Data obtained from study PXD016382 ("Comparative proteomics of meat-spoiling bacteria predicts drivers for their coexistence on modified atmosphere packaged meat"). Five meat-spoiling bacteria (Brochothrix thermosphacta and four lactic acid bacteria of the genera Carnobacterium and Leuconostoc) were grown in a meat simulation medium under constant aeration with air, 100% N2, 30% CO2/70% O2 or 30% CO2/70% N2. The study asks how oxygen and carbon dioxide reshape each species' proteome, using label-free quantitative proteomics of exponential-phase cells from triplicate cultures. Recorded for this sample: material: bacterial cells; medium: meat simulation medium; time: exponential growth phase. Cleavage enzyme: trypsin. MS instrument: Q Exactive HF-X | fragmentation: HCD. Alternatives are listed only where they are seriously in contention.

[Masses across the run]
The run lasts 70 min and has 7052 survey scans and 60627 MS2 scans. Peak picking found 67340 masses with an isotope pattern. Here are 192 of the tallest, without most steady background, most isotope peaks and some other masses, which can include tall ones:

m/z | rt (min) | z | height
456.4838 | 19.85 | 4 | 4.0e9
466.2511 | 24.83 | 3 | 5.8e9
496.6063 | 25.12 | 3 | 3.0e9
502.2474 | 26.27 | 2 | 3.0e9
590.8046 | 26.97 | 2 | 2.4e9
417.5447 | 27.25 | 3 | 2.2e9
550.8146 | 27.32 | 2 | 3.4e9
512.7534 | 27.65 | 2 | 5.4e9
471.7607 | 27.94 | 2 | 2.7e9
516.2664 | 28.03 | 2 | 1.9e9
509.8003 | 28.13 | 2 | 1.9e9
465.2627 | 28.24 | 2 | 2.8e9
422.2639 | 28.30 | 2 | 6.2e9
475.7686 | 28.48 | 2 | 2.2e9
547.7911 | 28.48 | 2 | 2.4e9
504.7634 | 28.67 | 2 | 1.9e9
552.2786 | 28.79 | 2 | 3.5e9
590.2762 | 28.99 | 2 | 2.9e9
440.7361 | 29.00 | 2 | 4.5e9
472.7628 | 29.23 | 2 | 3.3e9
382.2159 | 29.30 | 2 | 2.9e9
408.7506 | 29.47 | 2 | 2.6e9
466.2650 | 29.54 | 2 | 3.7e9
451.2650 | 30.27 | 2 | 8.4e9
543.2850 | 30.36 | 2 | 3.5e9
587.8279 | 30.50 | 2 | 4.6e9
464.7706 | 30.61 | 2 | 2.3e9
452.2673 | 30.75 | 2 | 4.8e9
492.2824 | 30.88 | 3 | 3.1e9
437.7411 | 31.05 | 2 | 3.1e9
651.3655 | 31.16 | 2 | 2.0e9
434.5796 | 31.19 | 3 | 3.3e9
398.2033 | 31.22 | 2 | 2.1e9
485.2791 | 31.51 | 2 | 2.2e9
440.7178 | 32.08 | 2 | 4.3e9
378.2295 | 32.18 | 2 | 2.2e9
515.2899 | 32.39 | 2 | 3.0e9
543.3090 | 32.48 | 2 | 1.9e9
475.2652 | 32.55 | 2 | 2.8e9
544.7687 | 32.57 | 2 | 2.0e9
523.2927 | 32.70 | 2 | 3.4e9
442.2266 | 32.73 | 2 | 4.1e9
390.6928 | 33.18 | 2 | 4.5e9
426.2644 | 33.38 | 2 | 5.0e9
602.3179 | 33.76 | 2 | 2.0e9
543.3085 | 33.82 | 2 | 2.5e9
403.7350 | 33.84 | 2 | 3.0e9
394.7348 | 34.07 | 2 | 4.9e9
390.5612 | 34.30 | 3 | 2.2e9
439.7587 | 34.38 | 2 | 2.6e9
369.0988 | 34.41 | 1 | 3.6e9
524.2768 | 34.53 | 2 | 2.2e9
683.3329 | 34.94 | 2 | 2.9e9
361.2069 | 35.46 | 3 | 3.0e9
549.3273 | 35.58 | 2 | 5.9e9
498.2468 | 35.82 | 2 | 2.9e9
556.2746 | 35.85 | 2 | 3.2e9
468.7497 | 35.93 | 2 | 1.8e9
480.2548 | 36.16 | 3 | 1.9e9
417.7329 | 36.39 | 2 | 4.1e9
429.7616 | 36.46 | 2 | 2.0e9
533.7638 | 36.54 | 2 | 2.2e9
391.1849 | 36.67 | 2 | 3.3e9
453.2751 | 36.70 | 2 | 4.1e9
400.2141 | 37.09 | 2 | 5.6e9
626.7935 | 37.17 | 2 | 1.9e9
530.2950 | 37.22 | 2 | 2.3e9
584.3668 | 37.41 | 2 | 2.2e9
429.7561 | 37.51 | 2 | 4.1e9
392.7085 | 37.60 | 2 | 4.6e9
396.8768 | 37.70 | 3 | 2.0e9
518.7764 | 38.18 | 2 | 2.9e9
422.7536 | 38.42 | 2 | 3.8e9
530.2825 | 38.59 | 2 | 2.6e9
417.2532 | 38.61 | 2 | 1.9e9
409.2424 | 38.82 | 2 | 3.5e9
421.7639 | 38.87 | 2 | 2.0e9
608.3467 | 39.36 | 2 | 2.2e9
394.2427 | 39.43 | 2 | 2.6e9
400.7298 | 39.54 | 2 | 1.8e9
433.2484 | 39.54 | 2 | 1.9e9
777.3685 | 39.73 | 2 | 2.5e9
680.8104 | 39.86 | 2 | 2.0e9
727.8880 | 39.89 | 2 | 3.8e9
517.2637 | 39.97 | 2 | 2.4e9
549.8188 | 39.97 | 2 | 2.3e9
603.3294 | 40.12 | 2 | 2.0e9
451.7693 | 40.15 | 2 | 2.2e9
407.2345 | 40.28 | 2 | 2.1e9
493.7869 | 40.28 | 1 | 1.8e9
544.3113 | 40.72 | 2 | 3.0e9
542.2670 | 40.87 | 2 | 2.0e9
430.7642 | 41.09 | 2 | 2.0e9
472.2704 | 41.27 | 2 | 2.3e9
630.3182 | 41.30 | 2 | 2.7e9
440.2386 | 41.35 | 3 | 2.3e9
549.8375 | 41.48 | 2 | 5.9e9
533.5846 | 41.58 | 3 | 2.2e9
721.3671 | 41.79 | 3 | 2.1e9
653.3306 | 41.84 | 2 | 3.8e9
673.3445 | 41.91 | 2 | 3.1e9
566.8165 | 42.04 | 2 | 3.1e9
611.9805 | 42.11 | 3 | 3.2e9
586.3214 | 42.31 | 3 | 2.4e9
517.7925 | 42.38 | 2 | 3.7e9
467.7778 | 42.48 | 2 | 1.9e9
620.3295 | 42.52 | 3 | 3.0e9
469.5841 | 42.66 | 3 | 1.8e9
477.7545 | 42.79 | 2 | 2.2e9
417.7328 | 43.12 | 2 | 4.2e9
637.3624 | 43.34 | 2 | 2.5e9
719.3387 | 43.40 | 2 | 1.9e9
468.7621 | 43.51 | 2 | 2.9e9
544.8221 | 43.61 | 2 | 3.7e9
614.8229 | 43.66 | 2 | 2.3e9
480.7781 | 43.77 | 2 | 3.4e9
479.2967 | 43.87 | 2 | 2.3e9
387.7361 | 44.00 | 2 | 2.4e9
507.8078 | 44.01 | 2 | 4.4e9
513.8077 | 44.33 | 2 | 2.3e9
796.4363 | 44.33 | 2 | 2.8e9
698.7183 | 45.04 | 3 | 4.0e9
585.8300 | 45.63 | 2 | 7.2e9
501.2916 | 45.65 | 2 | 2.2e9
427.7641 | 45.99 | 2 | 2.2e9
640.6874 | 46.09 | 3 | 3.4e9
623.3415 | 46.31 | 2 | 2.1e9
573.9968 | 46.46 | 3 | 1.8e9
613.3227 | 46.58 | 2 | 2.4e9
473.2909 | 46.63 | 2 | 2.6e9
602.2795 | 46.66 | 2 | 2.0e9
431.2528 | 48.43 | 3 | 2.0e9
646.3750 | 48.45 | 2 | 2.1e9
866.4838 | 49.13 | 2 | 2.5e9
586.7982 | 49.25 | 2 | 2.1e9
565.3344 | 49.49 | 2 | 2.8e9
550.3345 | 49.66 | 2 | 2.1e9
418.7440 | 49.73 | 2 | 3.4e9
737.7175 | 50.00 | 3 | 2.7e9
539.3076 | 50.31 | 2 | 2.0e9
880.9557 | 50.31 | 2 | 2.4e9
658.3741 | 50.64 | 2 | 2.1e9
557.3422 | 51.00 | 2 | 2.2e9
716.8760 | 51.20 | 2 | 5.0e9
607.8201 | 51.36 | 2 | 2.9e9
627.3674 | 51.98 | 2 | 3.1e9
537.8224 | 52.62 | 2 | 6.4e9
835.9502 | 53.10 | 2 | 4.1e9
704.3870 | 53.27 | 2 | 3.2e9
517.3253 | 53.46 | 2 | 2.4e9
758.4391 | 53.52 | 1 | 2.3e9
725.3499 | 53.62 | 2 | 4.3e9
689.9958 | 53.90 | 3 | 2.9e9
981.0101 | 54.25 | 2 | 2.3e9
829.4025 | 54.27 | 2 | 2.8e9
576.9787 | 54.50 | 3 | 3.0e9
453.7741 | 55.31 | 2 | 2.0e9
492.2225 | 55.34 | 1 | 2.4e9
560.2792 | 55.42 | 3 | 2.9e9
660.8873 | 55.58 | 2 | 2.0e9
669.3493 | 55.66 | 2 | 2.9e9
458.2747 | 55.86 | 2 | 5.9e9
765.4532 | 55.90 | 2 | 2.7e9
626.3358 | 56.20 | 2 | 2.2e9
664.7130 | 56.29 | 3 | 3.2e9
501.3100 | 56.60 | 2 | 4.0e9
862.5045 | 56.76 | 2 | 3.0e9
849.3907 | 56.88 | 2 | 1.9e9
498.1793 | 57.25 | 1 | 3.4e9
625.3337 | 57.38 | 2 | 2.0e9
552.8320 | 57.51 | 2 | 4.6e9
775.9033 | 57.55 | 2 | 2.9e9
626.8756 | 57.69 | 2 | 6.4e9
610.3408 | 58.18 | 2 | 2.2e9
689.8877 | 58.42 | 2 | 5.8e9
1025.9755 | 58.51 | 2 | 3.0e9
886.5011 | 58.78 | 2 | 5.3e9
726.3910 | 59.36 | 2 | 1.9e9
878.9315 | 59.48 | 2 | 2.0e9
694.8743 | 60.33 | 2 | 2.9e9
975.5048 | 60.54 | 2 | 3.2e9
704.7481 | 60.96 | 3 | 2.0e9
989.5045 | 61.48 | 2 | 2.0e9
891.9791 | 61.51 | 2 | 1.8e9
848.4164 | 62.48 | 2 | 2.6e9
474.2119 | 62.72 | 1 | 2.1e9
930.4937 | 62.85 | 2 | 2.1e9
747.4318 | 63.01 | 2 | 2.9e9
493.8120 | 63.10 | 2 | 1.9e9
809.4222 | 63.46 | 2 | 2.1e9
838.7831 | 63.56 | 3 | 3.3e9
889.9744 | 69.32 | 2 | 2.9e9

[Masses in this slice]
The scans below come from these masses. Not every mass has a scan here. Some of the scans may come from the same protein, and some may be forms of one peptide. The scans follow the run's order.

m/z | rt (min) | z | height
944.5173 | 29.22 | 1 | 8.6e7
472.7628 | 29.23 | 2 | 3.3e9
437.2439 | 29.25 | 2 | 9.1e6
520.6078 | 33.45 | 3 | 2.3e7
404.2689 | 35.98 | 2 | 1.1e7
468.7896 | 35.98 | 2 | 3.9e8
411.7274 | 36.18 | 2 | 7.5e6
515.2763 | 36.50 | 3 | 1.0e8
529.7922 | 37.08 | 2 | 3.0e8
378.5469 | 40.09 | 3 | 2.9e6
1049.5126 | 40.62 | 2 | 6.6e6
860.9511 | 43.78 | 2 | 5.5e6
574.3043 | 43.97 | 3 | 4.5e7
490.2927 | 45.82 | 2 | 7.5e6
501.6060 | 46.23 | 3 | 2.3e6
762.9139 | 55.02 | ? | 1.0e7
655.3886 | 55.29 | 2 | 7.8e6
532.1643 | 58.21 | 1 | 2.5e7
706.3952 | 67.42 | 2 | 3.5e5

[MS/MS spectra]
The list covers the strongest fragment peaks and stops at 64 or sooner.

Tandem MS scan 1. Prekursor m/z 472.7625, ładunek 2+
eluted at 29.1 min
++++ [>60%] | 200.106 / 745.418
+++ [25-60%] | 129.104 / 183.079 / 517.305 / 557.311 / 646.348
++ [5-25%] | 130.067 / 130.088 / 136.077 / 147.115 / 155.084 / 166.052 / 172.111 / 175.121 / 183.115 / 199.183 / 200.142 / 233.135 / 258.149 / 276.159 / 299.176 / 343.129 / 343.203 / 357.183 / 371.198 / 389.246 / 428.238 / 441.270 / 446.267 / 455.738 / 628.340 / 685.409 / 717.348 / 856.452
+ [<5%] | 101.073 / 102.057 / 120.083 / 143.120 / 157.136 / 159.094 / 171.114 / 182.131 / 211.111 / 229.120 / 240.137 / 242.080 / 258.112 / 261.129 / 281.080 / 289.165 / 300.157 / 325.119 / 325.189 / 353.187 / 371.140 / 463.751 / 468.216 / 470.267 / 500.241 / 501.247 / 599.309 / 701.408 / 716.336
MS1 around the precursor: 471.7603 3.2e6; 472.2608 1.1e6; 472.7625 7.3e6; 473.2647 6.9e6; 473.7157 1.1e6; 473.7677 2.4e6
Ranking: {"AQVEAGLEK": "confident, 99%"}
Source protein: Trigger factor (tig, A0AB35FYB7)
What each peak is:
m/z 101.073: imm Q
m/z 102.057: imm E
m/z 129.104: y1-H2O
m/z 130.088: y1-NH3
m/z 143.120: int. GL-CO
m/z 147.115: y1
m/z 171.114: int. GL
m/z 172.111: a2
m/z 183.079: b2-NH3
m/z 200.106: b2
m/z 211.111: int. VE-H2O
m/z 229.120: int. VE
m/z 258.112: int. EAG
m/z 258.149: y2-H2O
m/z 276.159: y2
m/z 299.176: b3
m/z 300.157: int. VEA
m/z 357.183: int. QVE
m/z 371.198: int. EAGL
m/z 389.246: y3
m/z 428.238: y8-H2O++
m/z 446.267: y4
m/z 517.305: y5
m/z 628.340: y6-H2O
m/z 646.348: y6
m/z 745.418: y7
m/z 856.452: y8-NH3

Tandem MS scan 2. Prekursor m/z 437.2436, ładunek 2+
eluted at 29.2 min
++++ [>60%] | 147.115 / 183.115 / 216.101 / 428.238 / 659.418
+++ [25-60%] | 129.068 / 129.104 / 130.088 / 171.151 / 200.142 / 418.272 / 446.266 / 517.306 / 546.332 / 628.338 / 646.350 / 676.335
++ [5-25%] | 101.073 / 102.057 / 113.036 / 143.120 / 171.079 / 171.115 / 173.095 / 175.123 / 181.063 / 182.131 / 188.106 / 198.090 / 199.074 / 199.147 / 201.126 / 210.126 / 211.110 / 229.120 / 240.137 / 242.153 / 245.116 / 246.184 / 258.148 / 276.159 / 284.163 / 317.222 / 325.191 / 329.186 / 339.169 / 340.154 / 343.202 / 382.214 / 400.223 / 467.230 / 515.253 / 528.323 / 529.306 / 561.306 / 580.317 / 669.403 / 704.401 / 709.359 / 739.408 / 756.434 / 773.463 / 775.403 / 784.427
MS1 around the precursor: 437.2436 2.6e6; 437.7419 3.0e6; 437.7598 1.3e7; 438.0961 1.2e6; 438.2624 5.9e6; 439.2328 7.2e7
Relative to scan 1, this peptide measures about 71.04 Da lighter. The two peak together, so the shorter may have broken off the longer in the ion source. Recurring here: that scan's y1, y2, y4, y5 and y6.
Ranking: {"QVEAGLEK": "confident, 99%"}
Source protein: Trigger factor (tig, A0AB35FYB7)
What each peak is:
m/z 101.073: a1
m/z 102.057: imm E
m/z 129.104: y1-H2O
m/z 130.088: y1-NH3
m/z 147.115: y1
m/z 200.142: a2
m/z 210.126: b2-H2O
m/z 211.110: b2-NH3
m/z 242.153: int. AGL
m/z 258.148: y2-H2O
m/z 276.159: y2
m/z 329.186: a3
m/z 339.169: b3-H2O
m/z 340.154: b3-NH3
m/z 428.238: parent-H2O++
m/z 446.266: y4
m/z 467.230: b5-H2O
m/z 517.306: y5
m/z 580.317: b6-H2O
m/z 628.338: y6-H2O
m/z 646.350: y6
m/z 709.359: b7-H2O

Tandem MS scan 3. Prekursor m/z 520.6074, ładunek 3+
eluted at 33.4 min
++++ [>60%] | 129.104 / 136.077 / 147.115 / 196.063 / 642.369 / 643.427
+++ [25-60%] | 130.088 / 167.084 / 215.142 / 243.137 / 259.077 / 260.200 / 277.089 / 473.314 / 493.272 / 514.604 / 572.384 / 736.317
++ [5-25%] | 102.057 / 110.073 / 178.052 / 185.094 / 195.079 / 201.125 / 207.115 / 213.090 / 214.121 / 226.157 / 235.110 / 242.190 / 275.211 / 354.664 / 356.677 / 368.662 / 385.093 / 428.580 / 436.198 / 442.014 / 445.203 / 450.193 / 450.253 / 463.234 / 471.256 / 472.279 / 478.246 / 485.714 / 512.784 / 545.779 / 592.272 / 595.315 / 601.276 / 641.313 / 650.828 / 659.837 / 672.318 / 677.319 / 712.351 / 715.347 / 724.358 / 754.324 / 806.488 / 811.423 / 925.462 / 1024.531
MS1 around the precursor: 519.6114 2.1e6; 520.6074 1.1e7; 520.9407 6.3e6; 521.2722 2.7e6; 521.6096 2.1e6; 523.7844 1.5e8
Ranking: {"EM(ox)PKDHYAVGGVLK": "confident, 99%"}
Source protein: Tautomerase (KII88_01000, A0AB35FWP9)
What each peak is:
m/z 102.057: a1
m/z 110.073: imm H
m/z 129.104: y1-H2O
m/z 130.088: y1-NH3
m/z 136.077: imm Y
m/z 147.115: y1
m/z 207.115: int. YA-CO
m/z 213.090: b2-CH4SO
m/z 214.121: int. VGG
m/z 226.157: int. PK
m/z 235.110: int. YA
m/z 242.190: y2-H2O
m/z 259.077: b2-H2O
m/z 260.200: y2
m/z 277.089: b2
m/z 368.662: b6-H2O++
m/z 428.580: y12+++
m/z 450.193: b7-H2O++
m/z 472.279: y9++
m/z 473.314: y5
m/z 478.246: int. PKDH
m/z 485.714: b8-H2O++
m/z 514.604: parent-H2O+++
m/z 572.384: y6
m/z 592.272: b11-H2O++
m/z 601.276: b11++
m/z 641.313: int. PKDHY
m/z 642.369: y12++
m/z 643.427: y7
m/z 712.351: int. PKDHYA
m/z 736.317: b6-H2O
m/z 754.324: b6
m/z 806.488: y8

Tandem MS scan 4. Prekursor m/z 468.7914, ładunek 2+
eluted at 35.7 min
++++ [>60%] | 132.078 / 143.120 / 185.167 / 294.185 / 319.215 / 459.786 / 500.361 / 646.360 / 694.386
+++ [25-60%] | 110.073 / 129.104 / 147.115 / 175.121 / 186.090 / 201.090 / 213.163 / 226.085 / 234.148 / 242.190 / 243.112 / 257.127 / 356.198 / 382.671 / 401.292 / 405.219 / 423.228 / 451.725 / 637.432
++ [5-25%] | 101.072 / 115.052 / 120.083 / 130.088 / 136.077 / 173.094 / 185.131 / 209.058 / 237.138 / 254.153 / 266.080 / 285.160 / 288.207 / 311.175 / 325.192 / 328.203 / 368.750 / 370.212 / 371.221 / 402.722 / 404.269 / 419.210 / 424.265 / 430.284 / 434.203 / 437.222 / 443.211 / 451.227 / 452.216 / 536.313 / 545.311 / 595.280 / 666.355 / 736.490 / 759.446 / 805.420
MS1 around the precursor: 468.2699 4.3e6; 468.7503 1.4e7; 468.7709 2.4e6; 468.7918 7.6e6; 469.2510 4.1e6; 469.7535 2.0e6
Ranking: {"EAVHVILR": "confident, 99%"}
Source protein: Tautomerase (KII88_01000, A0AB35FWP9)
What each peak is:
m/z 110.073: imm H
m/z 173.094: a2
m/z 175.121: y1
m/z 201.090: b2
m/z 288.207: y2
m/z 319.215: y5++
m/z 325.192: b6++
m/z 368.750: y6++
m/z 401.292: y3
m/z 404.269: y7++
m/z 419.210: b4-H2O
m/z 437.222: b4
m/z 459.786: parent-H2O++
m/z 500.361: y4
m/z 736.490: y6

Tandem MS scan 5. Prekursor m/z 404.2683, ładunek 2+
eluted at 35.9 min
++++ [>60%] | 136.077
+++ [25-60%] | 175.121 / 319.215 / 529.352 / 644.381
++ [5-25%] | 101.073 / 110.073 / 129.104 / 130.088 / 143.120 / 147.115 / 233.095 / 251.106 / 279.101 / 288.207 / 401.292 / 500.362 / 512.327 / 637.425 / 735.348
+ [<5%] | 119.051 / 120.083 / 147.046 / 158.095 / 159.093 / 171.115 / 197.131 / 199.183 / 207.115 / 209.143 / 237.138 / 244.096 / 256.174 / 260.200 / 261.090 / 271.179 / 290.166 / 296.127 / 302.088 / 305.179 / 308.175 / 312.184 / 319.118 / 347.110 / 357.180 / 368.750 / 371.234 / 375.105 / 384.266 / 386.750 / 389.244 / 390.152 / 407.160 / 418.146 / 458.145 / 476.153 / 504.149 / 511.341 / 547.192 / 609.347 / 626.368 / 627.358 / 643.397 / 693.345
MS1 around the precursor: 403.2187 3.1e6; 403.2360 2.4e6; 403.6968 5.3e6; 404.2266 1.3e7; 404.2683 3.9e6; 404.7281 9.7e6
Compared with scan 4, the neutral mass is about 129.05 Da lighter. The two peak together, so the shorter may have broken off the longer in the ion source. Recurring here: scan 4's y1, y2, y3, y4, y5++ and y6++. Shifted by that mass: that scan's b4 to 308.175 (b3 here).
Ranking: {"AVHVILR": "confident, 99%"}
Source protein: Tautomerase (KII88_01000, A0AB35FWP9)
What each peak is:
m/z 110.073: imm H
m/z 143.120: a2
m/z 158.095: y1-NH3
m/z 171.115: b2
m/z 175.121: y1
m/z 271.179: y2-NH3
m/z 288.207: y2
m/z 290.166: b3-H2O
m/z 308.175: b3
m/z 319.215: y5++
m/z 368.750: y6++
m/z 384.266: y3-NH3
m/z 401.292: y3
m/z 500.362: y4
m/z 637.425: y5

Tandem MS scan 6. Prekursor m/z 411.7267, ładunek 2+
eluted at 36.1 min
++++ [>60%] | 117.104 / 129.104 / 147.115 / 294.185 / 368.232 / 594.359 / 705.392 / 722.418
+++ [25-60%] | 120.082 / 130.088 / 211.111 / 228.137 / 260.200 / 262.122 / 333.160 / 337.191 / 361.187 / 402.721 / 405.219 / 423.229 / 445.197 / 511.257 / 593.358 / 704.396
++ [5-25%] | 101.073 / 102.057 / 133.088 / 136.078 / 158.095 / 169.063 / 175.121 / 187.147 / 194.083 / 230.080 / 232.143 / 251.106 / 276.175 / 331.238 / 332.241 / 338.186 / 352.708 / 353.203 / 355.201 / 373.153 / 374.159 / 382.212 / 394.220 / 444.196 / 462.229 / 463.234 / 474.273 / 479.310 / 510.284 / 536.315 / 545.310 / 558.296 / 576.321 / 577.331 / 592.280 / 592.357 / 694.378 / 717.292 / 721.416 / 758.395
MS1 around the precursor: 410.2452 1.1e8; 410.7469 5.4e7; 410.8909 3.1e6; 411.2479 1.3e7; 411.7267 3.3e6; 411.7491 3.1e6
Ranking: {"QGTLEFK": "confident, 99%"}
Source protein: Trigger factor (tig, A0AB35FYB7)
What each peak is:
m/z 101.073: a1
m/z 102.057: imm E
m/z 120.082: imm F
m/z 129.104: y1-H2O
m/z 130.088: y1-NH3
m/z 147.115: y1
m/z 158.095: a2
m/z 169.063: b2-NH3
m/z 276.175: y2-H2O
m/z 294.185: y2
m/z 382.212: b4-H2O
m/z 402.721: parent-H2O++
m/z 405.219: y3-H2O
m/z 423.229: y3
m/z 511.257: b5-H2O
m/z 536.315: y4

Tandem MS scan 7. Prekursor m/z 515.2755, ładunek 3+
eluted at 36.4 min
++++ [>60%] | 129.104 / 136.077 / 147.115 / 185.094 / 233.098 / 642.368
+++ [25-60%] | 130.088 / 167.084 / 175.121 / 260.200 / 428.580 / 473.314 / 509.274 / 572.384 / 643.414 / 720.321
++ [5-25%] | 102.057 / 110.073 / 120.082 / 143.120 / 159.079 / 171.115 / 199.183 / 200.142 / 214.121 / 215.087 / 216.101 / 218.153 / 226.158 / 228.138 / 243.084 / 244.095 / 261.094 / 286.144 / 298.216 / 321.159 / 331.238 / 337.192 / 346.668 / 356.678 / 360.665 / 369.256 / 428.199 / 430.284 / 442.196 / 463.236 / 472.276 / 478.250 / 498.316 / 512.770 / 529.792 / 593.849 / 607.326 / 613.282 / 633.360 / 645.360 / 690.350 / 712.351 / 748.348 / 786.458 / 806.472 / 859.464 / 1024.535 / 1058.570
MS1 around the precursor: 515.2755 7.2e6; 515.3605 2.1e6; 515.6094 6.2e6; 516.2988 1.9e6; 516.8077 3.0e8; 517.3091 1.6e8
Compared with scan 3, the neutral mass is about 16.00 Da lighter. Recurring here: that scan's y1, y2, y5, y6, y9++, y12++ and y12+++. Moved by the same mass: that scan's b2 to 261.094.
Ranking: {"EMPKDHYAVGGVLK": "confident, 99%"}
Source protein: Tautomerase (KII88_01000, A0AB35FWP9)
What each peak is:
m/z 102.057: a1
m/z 110.073: imm H
m/z 129.104: y1-H2O
m/z 130.088: y1-NH3
m/z 136.077: imm Y
m/z 143.120: int. AV-CO
m/z 147.115: y1
m/z 171.115: int. AV
m/z 214.121: int. VGG
m/z 226.158: int. PK
m/z 228.138: int. AVG
m/z 233.098: a2
m/z 243.084: b2-H2O
m/z 260.200: y2
m/z 261.094: b2
m/z 360.665: b6-H2O++
m/z 428.580: y12+++
m/z 442.196: b7-H2O++
m/z 472.276: y9++
m/z 473.314: y5
m/z 478.250: int. PKDH
m/z 509.274: parent-H2O+++
m/z 529.792: y10++
m/z 572.384: y6
m/z 633.360: y12-H2O++
m/z 642.368: y12++
m/z 690.350: b13-H2O++
m/z 712.351: int. PKDHYA
m/z 720.321: b6-H2O
m/z 1058.570: y10

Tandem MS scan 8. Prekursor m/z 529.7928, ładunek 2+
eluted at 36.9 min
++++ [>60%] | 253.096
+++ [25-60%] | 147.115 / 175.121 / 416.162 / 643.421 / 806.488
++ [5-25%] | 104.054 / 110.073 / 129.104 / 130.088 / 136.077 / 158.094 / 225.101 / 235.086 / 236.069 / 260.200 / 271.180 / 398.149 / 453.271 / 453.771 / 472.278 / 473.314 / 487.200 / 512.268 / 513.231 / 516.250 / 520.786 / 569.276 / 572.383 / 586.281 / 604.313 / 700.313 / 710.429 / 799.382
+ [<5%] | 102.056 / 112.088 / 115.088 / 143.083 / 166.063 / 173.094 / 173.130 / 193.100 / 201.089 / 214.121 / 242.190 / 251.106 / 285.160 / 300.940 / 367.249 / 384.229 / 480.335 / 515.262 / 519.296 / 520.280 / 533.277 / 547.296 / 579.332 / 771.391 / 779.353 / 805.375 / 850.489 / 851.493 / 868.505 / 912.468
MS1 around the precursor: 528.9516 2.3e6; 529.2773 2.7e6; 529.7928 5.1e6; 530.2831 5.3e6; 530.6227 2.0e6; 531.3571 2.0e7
Compared with scan 7, the neutral mass is about 485.23 Da lighter. Shared peaks include scan 7's y1, y2, y5, y6 and y9++.
Ranking: {"DHYAVGGVLK": "confident, 99%"}
Source protein: Tautomerase (KII88_01000, A0AB35FWP9)
What each peak is:
m/z 110.073: imm H
m/z 129.104: y1-H2O
m/z 130.088: y1-NH3
m/z 136.077: imm Y
m/z 147.115: y1
m/z 214.121: int. VGG
m/z 225.101: a2
m/z 235.086: b2-H2O
m/z 242.190: y2-H2O
m/z 253.096: b2
m/z 260.200: y2
m/z 285.160: int. AVGG
m/z 398.149: b3-H2O
m/z 416.162: b3
m/z 472.278: y9++
m/z 473.314: y5
m/z 487.200: b4
m/z 520.786: parent-H2O++
m/z 572.383: y6
m/z 643.421: y7
m/z 700.313: b7
m/z 771.391: a8
m/z 799.382: b8
m/z 806.488: y8
m/z 912.468: b9

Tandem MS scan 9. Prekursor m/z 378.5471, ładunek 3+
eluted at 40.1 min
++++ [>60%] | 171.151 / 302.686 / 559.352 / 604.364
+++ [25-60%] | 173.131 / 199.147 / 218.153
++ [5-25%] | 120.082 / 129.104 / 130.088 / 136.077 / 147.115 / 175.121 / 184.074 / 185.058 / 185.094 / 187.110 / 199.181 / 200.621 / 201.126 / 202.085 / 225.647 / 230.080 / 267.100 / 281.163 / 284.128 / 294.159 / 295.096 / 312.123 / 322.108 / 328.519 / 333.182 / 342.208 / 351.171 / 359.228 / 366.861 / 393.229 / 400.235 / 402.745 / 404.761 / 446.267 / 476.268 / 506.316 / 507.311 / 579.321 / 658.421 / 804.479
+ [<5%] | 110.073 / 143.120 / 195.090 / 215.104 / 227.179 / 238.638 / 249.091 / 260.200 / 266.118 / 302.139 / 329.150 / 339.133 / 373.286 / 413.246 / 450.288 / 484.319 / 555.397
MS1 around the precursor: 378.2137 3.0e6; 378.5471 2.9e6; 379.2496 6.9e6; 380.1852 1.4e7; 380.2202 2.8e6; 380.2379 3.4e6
Ranking: {"NDVSIPGFRK via the M+1 peak": "confident, 99%"}
Source protein: Trigger factor (tig, A0AB35FYB7)
What each peak is:
m/z 120.082: imm F
m/z 129.104: y1-H2O
m/z 130.088: y1-NH3
m/z 147.115: y1
m/z 202.085: a2
m/z 225.647: y3++
m/z 230.080: b2
m/z 284.128: int. DVS-H2O
m/z 302.139: int. DVS
m/z 302.686: y5++
m/z 312.123: b3-NH3
m/z 329.150: b3
m/z 359.228: y6++
m/z 402.745: y7++
m/z 450.288: y3
m/z 507.311: y4
m/z 604.364: y5
m/z 804.479: y7

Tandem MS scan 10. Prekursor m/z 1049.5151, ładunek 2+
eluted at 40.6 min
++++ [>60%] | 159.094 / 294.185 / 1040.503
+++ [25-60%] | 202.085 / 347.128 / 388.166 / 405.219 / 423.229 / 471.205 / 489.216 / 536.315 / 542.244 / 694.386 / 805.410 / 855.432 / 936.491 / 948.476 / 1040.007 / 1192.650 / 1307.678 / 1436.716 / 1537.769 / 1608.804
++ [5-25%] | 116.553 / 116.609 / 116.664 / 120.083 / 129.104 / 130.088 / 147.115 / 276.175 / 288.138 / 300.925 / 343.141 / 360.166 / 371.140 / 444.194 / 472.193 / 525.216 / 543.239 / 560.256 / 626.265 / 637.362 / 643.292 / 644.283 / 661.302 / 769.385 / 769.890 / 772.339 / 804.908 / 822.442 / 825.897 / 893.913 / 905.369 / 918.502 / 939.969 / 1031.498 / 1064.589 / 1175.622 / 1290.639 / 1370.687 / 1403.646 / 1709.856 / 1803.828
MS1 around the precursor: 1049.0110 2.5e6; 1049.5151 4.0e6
Ranking: {"SNWTVAEDQKNQGTLEFK via the M+3 peak": "leaning, 75%", "SNWTAVEDQKNQGTLEFK via the M+3 peak": "doubtful, 10%"}
Two adjacent residues could be the other way round.
Source protein: Trigger factor (tig, A0AB35FYB7), if the peptide is right
What each peak is, taking the likeliest candidate:
m/z 120.083: imm F
m/z 129.104: y1-H2O
m/z 130.088: y1-NH3
m/z 147.115: y1
m/z 159.094: imm W
m/z 202.085: b2
m/z 276.175: y2-H2O
m/z 288.138: int. WT
m/z 294.185: y2
m/z 371.140: b3-NH3
m/z 388.166: b3
m/z 405.219: y3-H2O
m/z 423.229: y3
m/z 471.205: b4-H2O
m/z 472.193: b4-NH3
m/z 489.216: b4
m/z 536.315: y4
m/z 637.362: y5
m/z 694.386: y6
m/z 822.442: y7
m/z 936.491: y8
m/z 1064.589: y9
m/z 1175.622: y10-NH3
m/z 1192.650: y10
m/z 1290.639: y11-NH3
m/z 1307.678: y11
m/z 1436.716: y12

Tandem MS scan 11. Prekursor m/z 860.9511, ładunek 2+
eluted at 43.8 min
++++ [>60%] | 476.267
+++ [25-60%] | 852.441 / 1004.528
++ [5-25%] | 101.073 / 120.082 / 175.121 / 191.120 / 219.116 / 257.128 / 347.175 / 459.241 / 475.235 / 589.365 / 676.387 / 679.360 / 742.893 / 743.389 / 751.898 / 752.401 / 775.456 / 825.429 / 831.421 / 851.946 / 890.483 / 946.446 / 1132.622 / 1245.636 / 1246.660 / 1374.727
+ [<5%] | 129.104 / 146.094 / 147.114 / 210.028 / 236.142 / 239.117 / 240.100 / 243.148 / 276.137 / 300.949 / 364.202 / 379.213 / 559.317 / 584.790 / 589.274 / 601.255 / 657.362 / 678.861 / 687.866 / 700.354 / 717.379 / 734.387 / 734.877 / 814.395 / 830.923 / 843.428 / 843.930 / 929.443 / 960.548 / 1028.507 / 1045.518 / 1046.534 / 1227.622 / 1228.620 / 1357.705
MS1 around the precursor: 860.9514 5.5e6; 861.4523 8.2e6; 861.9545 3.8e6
Ranking: {"AFQQNKNDVSIPGFR": "confident, 99%"}
Source protein: Trigger factor (tig, A0AB35FYB7)
What each peak is:
m/z 101.073: imm Q
m/z 120.082: imm F
m/z 175.121: y1
m/z 191.120: a2
m/z 219.116: b2
m/z 243.148: int. NK
m/z 257.128: int. QQ
m/z 276.137: int. FQ
m/z 347.175: b3
m/z 379.213: y3
m/z 459.241: y4-NH3
m/z 475.235: b4
m/z 476.267: y4
m/z 589.274: b5
m/z 676.387: y6
m/z 678.861: y12-H2O++
m/z 679.360: y12-NH3++
m/z 687.866: y12++
m/z 700.354: b13++
m/z 717.379: b6
m/z 742.893: y13-H2O++
m/z 743.389: y13-NH3++
m/z 751.898: y13++
m/z 752.401: y13++ isotope
m/z 775.456: y7
m/z 814.395: b7-NH3
m/z 825.429: y14++
m/z 831.421: b7
m/z 851.946: parent-H2O++
m/z 852.441: parent-NH3++
m/z 890.483: y8
m/z 946.446: b8
m/z 1004.528: y9
m/z 1045.518: b9
m/z 1132.622: y10
m/z 1227.622: b11-H2O
m/z 1228.620: b11-NH3
m/z 1245.636: b11
m/z 1246.660: y11
m/z 1357.705: y12-NH3
m/z 1374.727: y12

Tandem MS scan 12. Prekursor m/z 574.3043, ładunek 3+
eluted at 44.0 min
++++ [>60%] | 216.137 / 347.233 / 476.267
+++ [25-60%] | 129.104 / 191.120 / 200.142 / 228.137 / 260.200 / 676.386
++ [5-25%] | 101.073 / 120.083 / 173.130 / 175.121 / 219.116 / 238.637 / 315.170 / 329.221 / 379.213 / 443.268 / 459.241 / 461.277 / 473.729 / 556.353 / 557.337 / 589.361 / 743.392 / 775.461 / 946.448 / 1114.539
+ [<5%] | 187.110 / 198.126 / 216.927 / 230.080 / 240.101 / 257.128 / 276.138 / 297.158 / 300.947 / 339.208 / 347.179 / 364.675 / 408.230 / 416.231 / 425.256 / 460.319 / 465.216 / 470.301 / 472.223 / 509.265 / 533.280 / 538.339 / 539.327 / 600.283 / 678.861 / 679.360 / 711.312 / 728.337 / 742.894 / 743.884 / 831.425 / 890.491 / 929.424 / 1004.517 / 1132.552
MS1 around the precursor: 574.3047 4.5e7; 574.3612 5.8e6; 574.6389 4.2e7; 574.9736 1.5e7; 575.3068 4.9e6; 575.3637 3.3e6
The same neutral mass as scan 11, at another charge and at about the same time. Shared peaks include scan 11's b7, b8, y1, y3, y4, y6, y7 and y8.
Ranking: {"AFQQNKNDVSIPGFR": "confident, 99%"}
Source protein: Trigger factor (tig, A0AB35FYB7)
What each peak is:
m/z 101.073: imm Q
m/z 120.083: imm F
m/z 175.121: y1
m/z 191.120: a2
m/z 219.116: b2
m/z 238.637: y4++
m/z 347.179: b3
m/z 379.213: y3
m/z 459.241: y4-NH3
m/z 465.216: b8-NH3++
m/z 472.223: int. NKND
m/z 473.729: b8++
m/z 476.267: y4
m/z 676.386: y6
m/z 678.861: y12-H2O++
m/z 679.360: y12-NH3++
m/z 742.894: y13-H2O++
m/z 743.392: y13-NH3++
m/z 775.461: y7
m/z 831.425: b7
m/z 890.491: y8
m/z 929.424: b8-NH3
m/z 946.448: b8
m/z 1114.539: b10-H2O
m/z 1132.552: b10

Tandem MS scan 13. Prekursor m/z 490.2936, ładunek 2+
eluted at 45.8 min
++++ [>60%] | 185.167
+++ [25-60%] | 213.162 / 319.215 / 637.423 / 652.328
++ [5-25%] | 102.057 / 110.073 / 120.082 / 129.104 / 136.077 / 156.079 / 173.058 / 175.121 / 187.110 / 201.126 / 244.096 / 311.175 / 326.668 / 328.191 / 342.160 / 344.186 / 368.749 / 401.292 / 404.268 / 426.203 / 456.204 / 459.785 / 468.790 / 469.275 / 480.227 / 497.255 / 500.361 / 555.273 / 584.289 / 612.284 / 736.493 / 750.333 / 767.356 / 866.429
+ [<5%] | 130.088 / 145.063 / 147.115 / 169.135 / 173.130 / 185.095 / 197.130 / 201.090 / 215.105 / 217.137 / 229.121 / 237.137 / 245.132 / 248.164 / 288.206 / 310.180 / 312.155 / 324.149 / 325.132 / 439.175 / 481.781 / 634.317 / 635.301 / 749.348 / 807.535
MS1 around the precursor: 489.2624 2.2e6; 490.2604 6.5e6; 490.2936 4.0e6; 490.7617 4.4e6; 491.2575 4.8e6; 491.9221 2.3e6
Against scan 4, this peptide measures about 43.00 Da heavier. The peaks in common include scan 4's y1, y2, y3, y4, y5++, y6, y6++ and y7++. Moved by the same mass: scan 4's b2 to 244.096, b4 to 480.227.
Ranking: {"(carb)-EAVHVILR": "fairly confident, 90%"}
Source protein: Tautomerase (KII88_01000, A0AB35FWP9)
What each peak is:
m/z 102.057: imm E
m/z 110.073: imm H
m/z 145.063: a1
m/z 173.058: b1
m/z 175.121: y1
m/z 244.096: b2
m/z 288.206: y2
m/z 319.215: y5++
m/z 368.749: y6++
m/z 401.292: y3
m/z 404.268: y7++
m/z 480.227: b4
m/z 481.781: parent-NH3++
m/z 500.361: y4
m/z 637.423: y5
m/z 736.493: y6
m/z 807.535: y7

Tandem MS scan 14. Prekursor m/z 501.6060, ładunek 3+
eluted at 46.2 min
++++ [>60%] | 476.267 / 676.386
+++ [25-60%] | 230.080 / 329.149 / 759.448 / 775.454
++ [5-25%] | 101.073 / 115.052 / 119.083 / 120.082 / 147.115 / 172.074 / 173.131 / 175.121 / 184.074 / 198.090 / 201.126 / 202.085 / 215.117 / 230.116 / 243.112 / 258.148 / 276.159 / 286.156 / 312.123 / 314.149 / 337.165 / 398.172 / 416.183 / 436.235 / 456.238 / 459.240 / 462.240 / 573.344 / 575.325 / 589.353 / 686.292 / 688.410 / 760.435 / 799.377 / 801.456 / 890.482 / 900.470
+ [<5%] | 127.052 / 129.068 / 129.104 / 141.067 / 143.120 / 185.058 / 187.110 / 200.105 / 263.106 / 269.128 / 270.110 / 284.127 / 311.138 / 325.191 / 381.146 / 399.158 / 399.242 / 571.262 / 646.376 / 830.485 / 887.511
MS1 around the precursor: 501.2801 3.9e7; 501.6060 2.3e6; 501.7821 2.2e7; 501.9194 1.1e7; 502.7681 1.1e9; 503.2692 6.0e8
Relative to scan 11, the neutral mass is about 218.09 Da lighter. Recurring here: scan 11's y1, y4, y6, y7 and y8.
Ranking: {"QQNKNDVSIPGFR": "fairly confident, 90%"}
Source protein: Trigger factor (tig, A0AB35FYB7)
What each peak is:
m/z 101.073: a1
m/z 120.082: imm F
m/z 175.121: y1
m/z 329.149: int. NDV
m/z 416.183: int. NDVS
m/z 459.240: y4-NH3
m/z 476.267: y4
m/z 589.353: y5
m/z 676.386: y6
m/z 775.454: y7
m/z 890.482: y8

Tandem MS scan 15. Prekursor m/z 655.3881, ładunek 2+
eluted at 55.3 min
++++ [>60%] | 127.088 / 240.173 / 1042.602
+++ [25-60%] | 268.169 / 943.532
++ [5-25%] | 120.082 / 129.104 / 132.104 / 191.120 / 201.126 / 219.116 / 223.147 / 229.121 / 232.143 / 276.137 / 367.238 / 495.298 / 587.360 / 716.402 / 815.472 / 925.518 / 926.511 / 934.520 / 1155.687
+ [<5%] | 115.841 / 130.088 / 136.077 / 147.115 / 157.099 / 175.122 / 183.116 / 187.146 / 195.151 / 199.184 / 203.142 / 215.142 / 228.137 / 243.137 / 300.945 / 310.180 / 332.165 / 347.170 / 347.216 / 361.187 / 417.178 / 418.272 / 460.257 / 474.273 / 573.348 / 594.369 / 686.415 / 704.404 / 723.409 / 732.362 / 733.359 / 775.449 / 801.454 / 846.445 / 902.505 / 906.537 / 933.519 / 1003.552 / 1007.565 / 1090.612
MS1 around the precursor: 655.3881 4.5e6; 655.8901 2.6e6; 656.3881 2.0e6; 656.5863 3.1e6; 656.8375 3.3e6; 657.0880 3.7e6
Ranking: {"(cam)-PIVQVELLEGR": "fairly confident, 85%"}
Source protein: Tautomerase (KII88_01000, A0AB35FWP9)
What each peak is:
m/z 127.088: a1
m/z 175.122: y1
m/z 201.126: int. VE-CO
m/z 215.142: int. EL-CO
m/z 228.137: int. VQ
m/z 229.121: int. VE
m/z 232.143: y2
m/z 240.173: a2
m/z 243.137: int. EL
m/z 268.169: b2
m/z 361.187: y3
m/z 367.238: b3
m/z 474.273: y4
m/z 495.298: b4
m/z 587.360: y5
m/z 594.369: b5
m/z 716.402: y6
m/z 723.409: b6
m/z 815.472: y7
m/z 925.518: y8-H2O
m/z 926.511: y8-NH3
m/z 943.532: y8
m/z 1042.602: y9
m/z 1155.687: y10

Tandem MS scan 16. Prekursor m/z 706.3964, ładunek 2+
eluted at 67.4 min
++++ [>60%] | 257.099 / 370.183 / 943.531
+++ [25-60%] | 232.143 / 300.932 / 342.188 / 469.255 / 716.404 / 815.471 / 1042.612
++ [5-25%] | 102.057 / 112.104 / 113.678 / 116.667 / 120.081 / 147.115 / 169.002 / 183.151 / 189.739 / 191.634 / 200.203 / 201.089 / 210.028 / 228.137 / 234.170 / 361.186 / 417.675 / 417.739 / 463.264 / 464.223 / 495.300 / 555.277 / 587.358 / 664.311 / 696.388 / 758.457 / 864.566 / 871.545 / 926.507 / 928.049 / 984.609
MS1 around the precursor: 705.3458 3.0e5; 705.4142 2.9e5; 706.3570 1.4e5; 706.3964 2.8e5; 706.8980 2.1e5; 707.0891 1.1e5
Relative to scan 15, the neutral mass is about 102.02 Da heavier. Recurring here: scan 15's y2, y3, y5, y6, y7 and y8. Moved by the same mass: that scan's b2 to 370.183 (b3 here), b3 to 469.255 (b4 here), b5 to 696.388 (b6 here).
Ranking: {"(fo)-MPIVQVELLEGR": "fairly confident, 85%"}
Source protein: Tautomerase (KII88_01000, A0AB35FWP9)
What each peak is:
m/z 102.057: imm E
m/z 228.137: int. VQ
m/z 232.143: y2
m/z 257.099: b2
m/z 342.188: a3
m/z 361.186: y3
m/z 370.183: b3
m/z 463.264: y8-H2O++
m/z 469.255: b4
m/z 587.358: y5
m/z 696.388: b6
m/z 716.404: y6
m/z 815.471: y7
m/z 926.507: y8-NH3
m/z 943.531: y8

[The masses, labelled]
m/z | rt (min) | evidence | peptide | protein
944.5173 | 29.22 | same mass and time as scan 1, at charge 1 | AQVEAGLEK | tig
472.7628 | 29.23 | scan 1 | AQVEAGLEK | tig
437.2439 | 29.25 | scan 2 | QVEAGLEK | tig
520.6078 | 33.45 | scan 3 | EM(ox)PKDHYAVGGVLK | Tautomerase (A0AB35FWP9)
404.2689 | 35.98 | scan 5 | AVHVILR | Tautomerase (A0AB35FWP9)
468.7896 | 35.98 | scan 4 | EAVHVILR | Tautomerase (A0AB35FWP9)
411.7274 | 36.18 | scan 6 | QGTLEFK | tig
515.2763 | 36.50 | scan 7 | EMPKDHYAVGGVLK | Tautomerase (A0AB35FWP9)
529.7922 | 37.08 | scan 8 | DHYAVGGVLK | Tautomerase (A0AB35FWP9)
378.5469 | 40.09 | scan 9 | NDVSIPGFRK via the M+1 peak | tig
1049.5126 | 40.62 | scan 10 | SNWTVAEDQKNQGTLEFK via the M+3 peak (uncertain) | tig, if the peptide is right
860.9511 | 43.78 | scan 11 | AFQQNKNDVSIPGFR | tig
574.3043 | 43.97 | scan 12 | AFQQNKNDVSIPGFR | tig
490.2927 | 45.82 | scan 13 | (carb)-EAVHVILR | Tautomerase (A0AB35FWP9)
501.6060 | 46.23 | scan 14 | QQNKNDVSIPGFR | tig
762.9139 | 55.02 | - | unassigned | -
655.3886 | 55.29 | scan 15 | (cam)-PIVQVELLEGR | Tautomerase (A0AB35FWP9)
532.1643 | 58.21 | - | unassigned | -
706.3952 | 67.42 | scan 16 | (fo)-MPIVQVELLEGR | Tautomerase (A0AB35FWP9)

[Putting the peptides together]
- Scans 1, 2, 6, 9, 11, 12 and 14: 6 peptides of Trigger factor (tig, A0AB35FYB7). These scans cover residues 13-19 and 23-47 of its 431 residues. Scan 10 may belong here too.
- Scans 3, 4, 5, 7, 8, 13, 15 and 16: 6 peptides of Tautomerase (KII88_01000, A0AB35FWP9). These scans cover residues 1-12 and 37-58 of its 61 residues.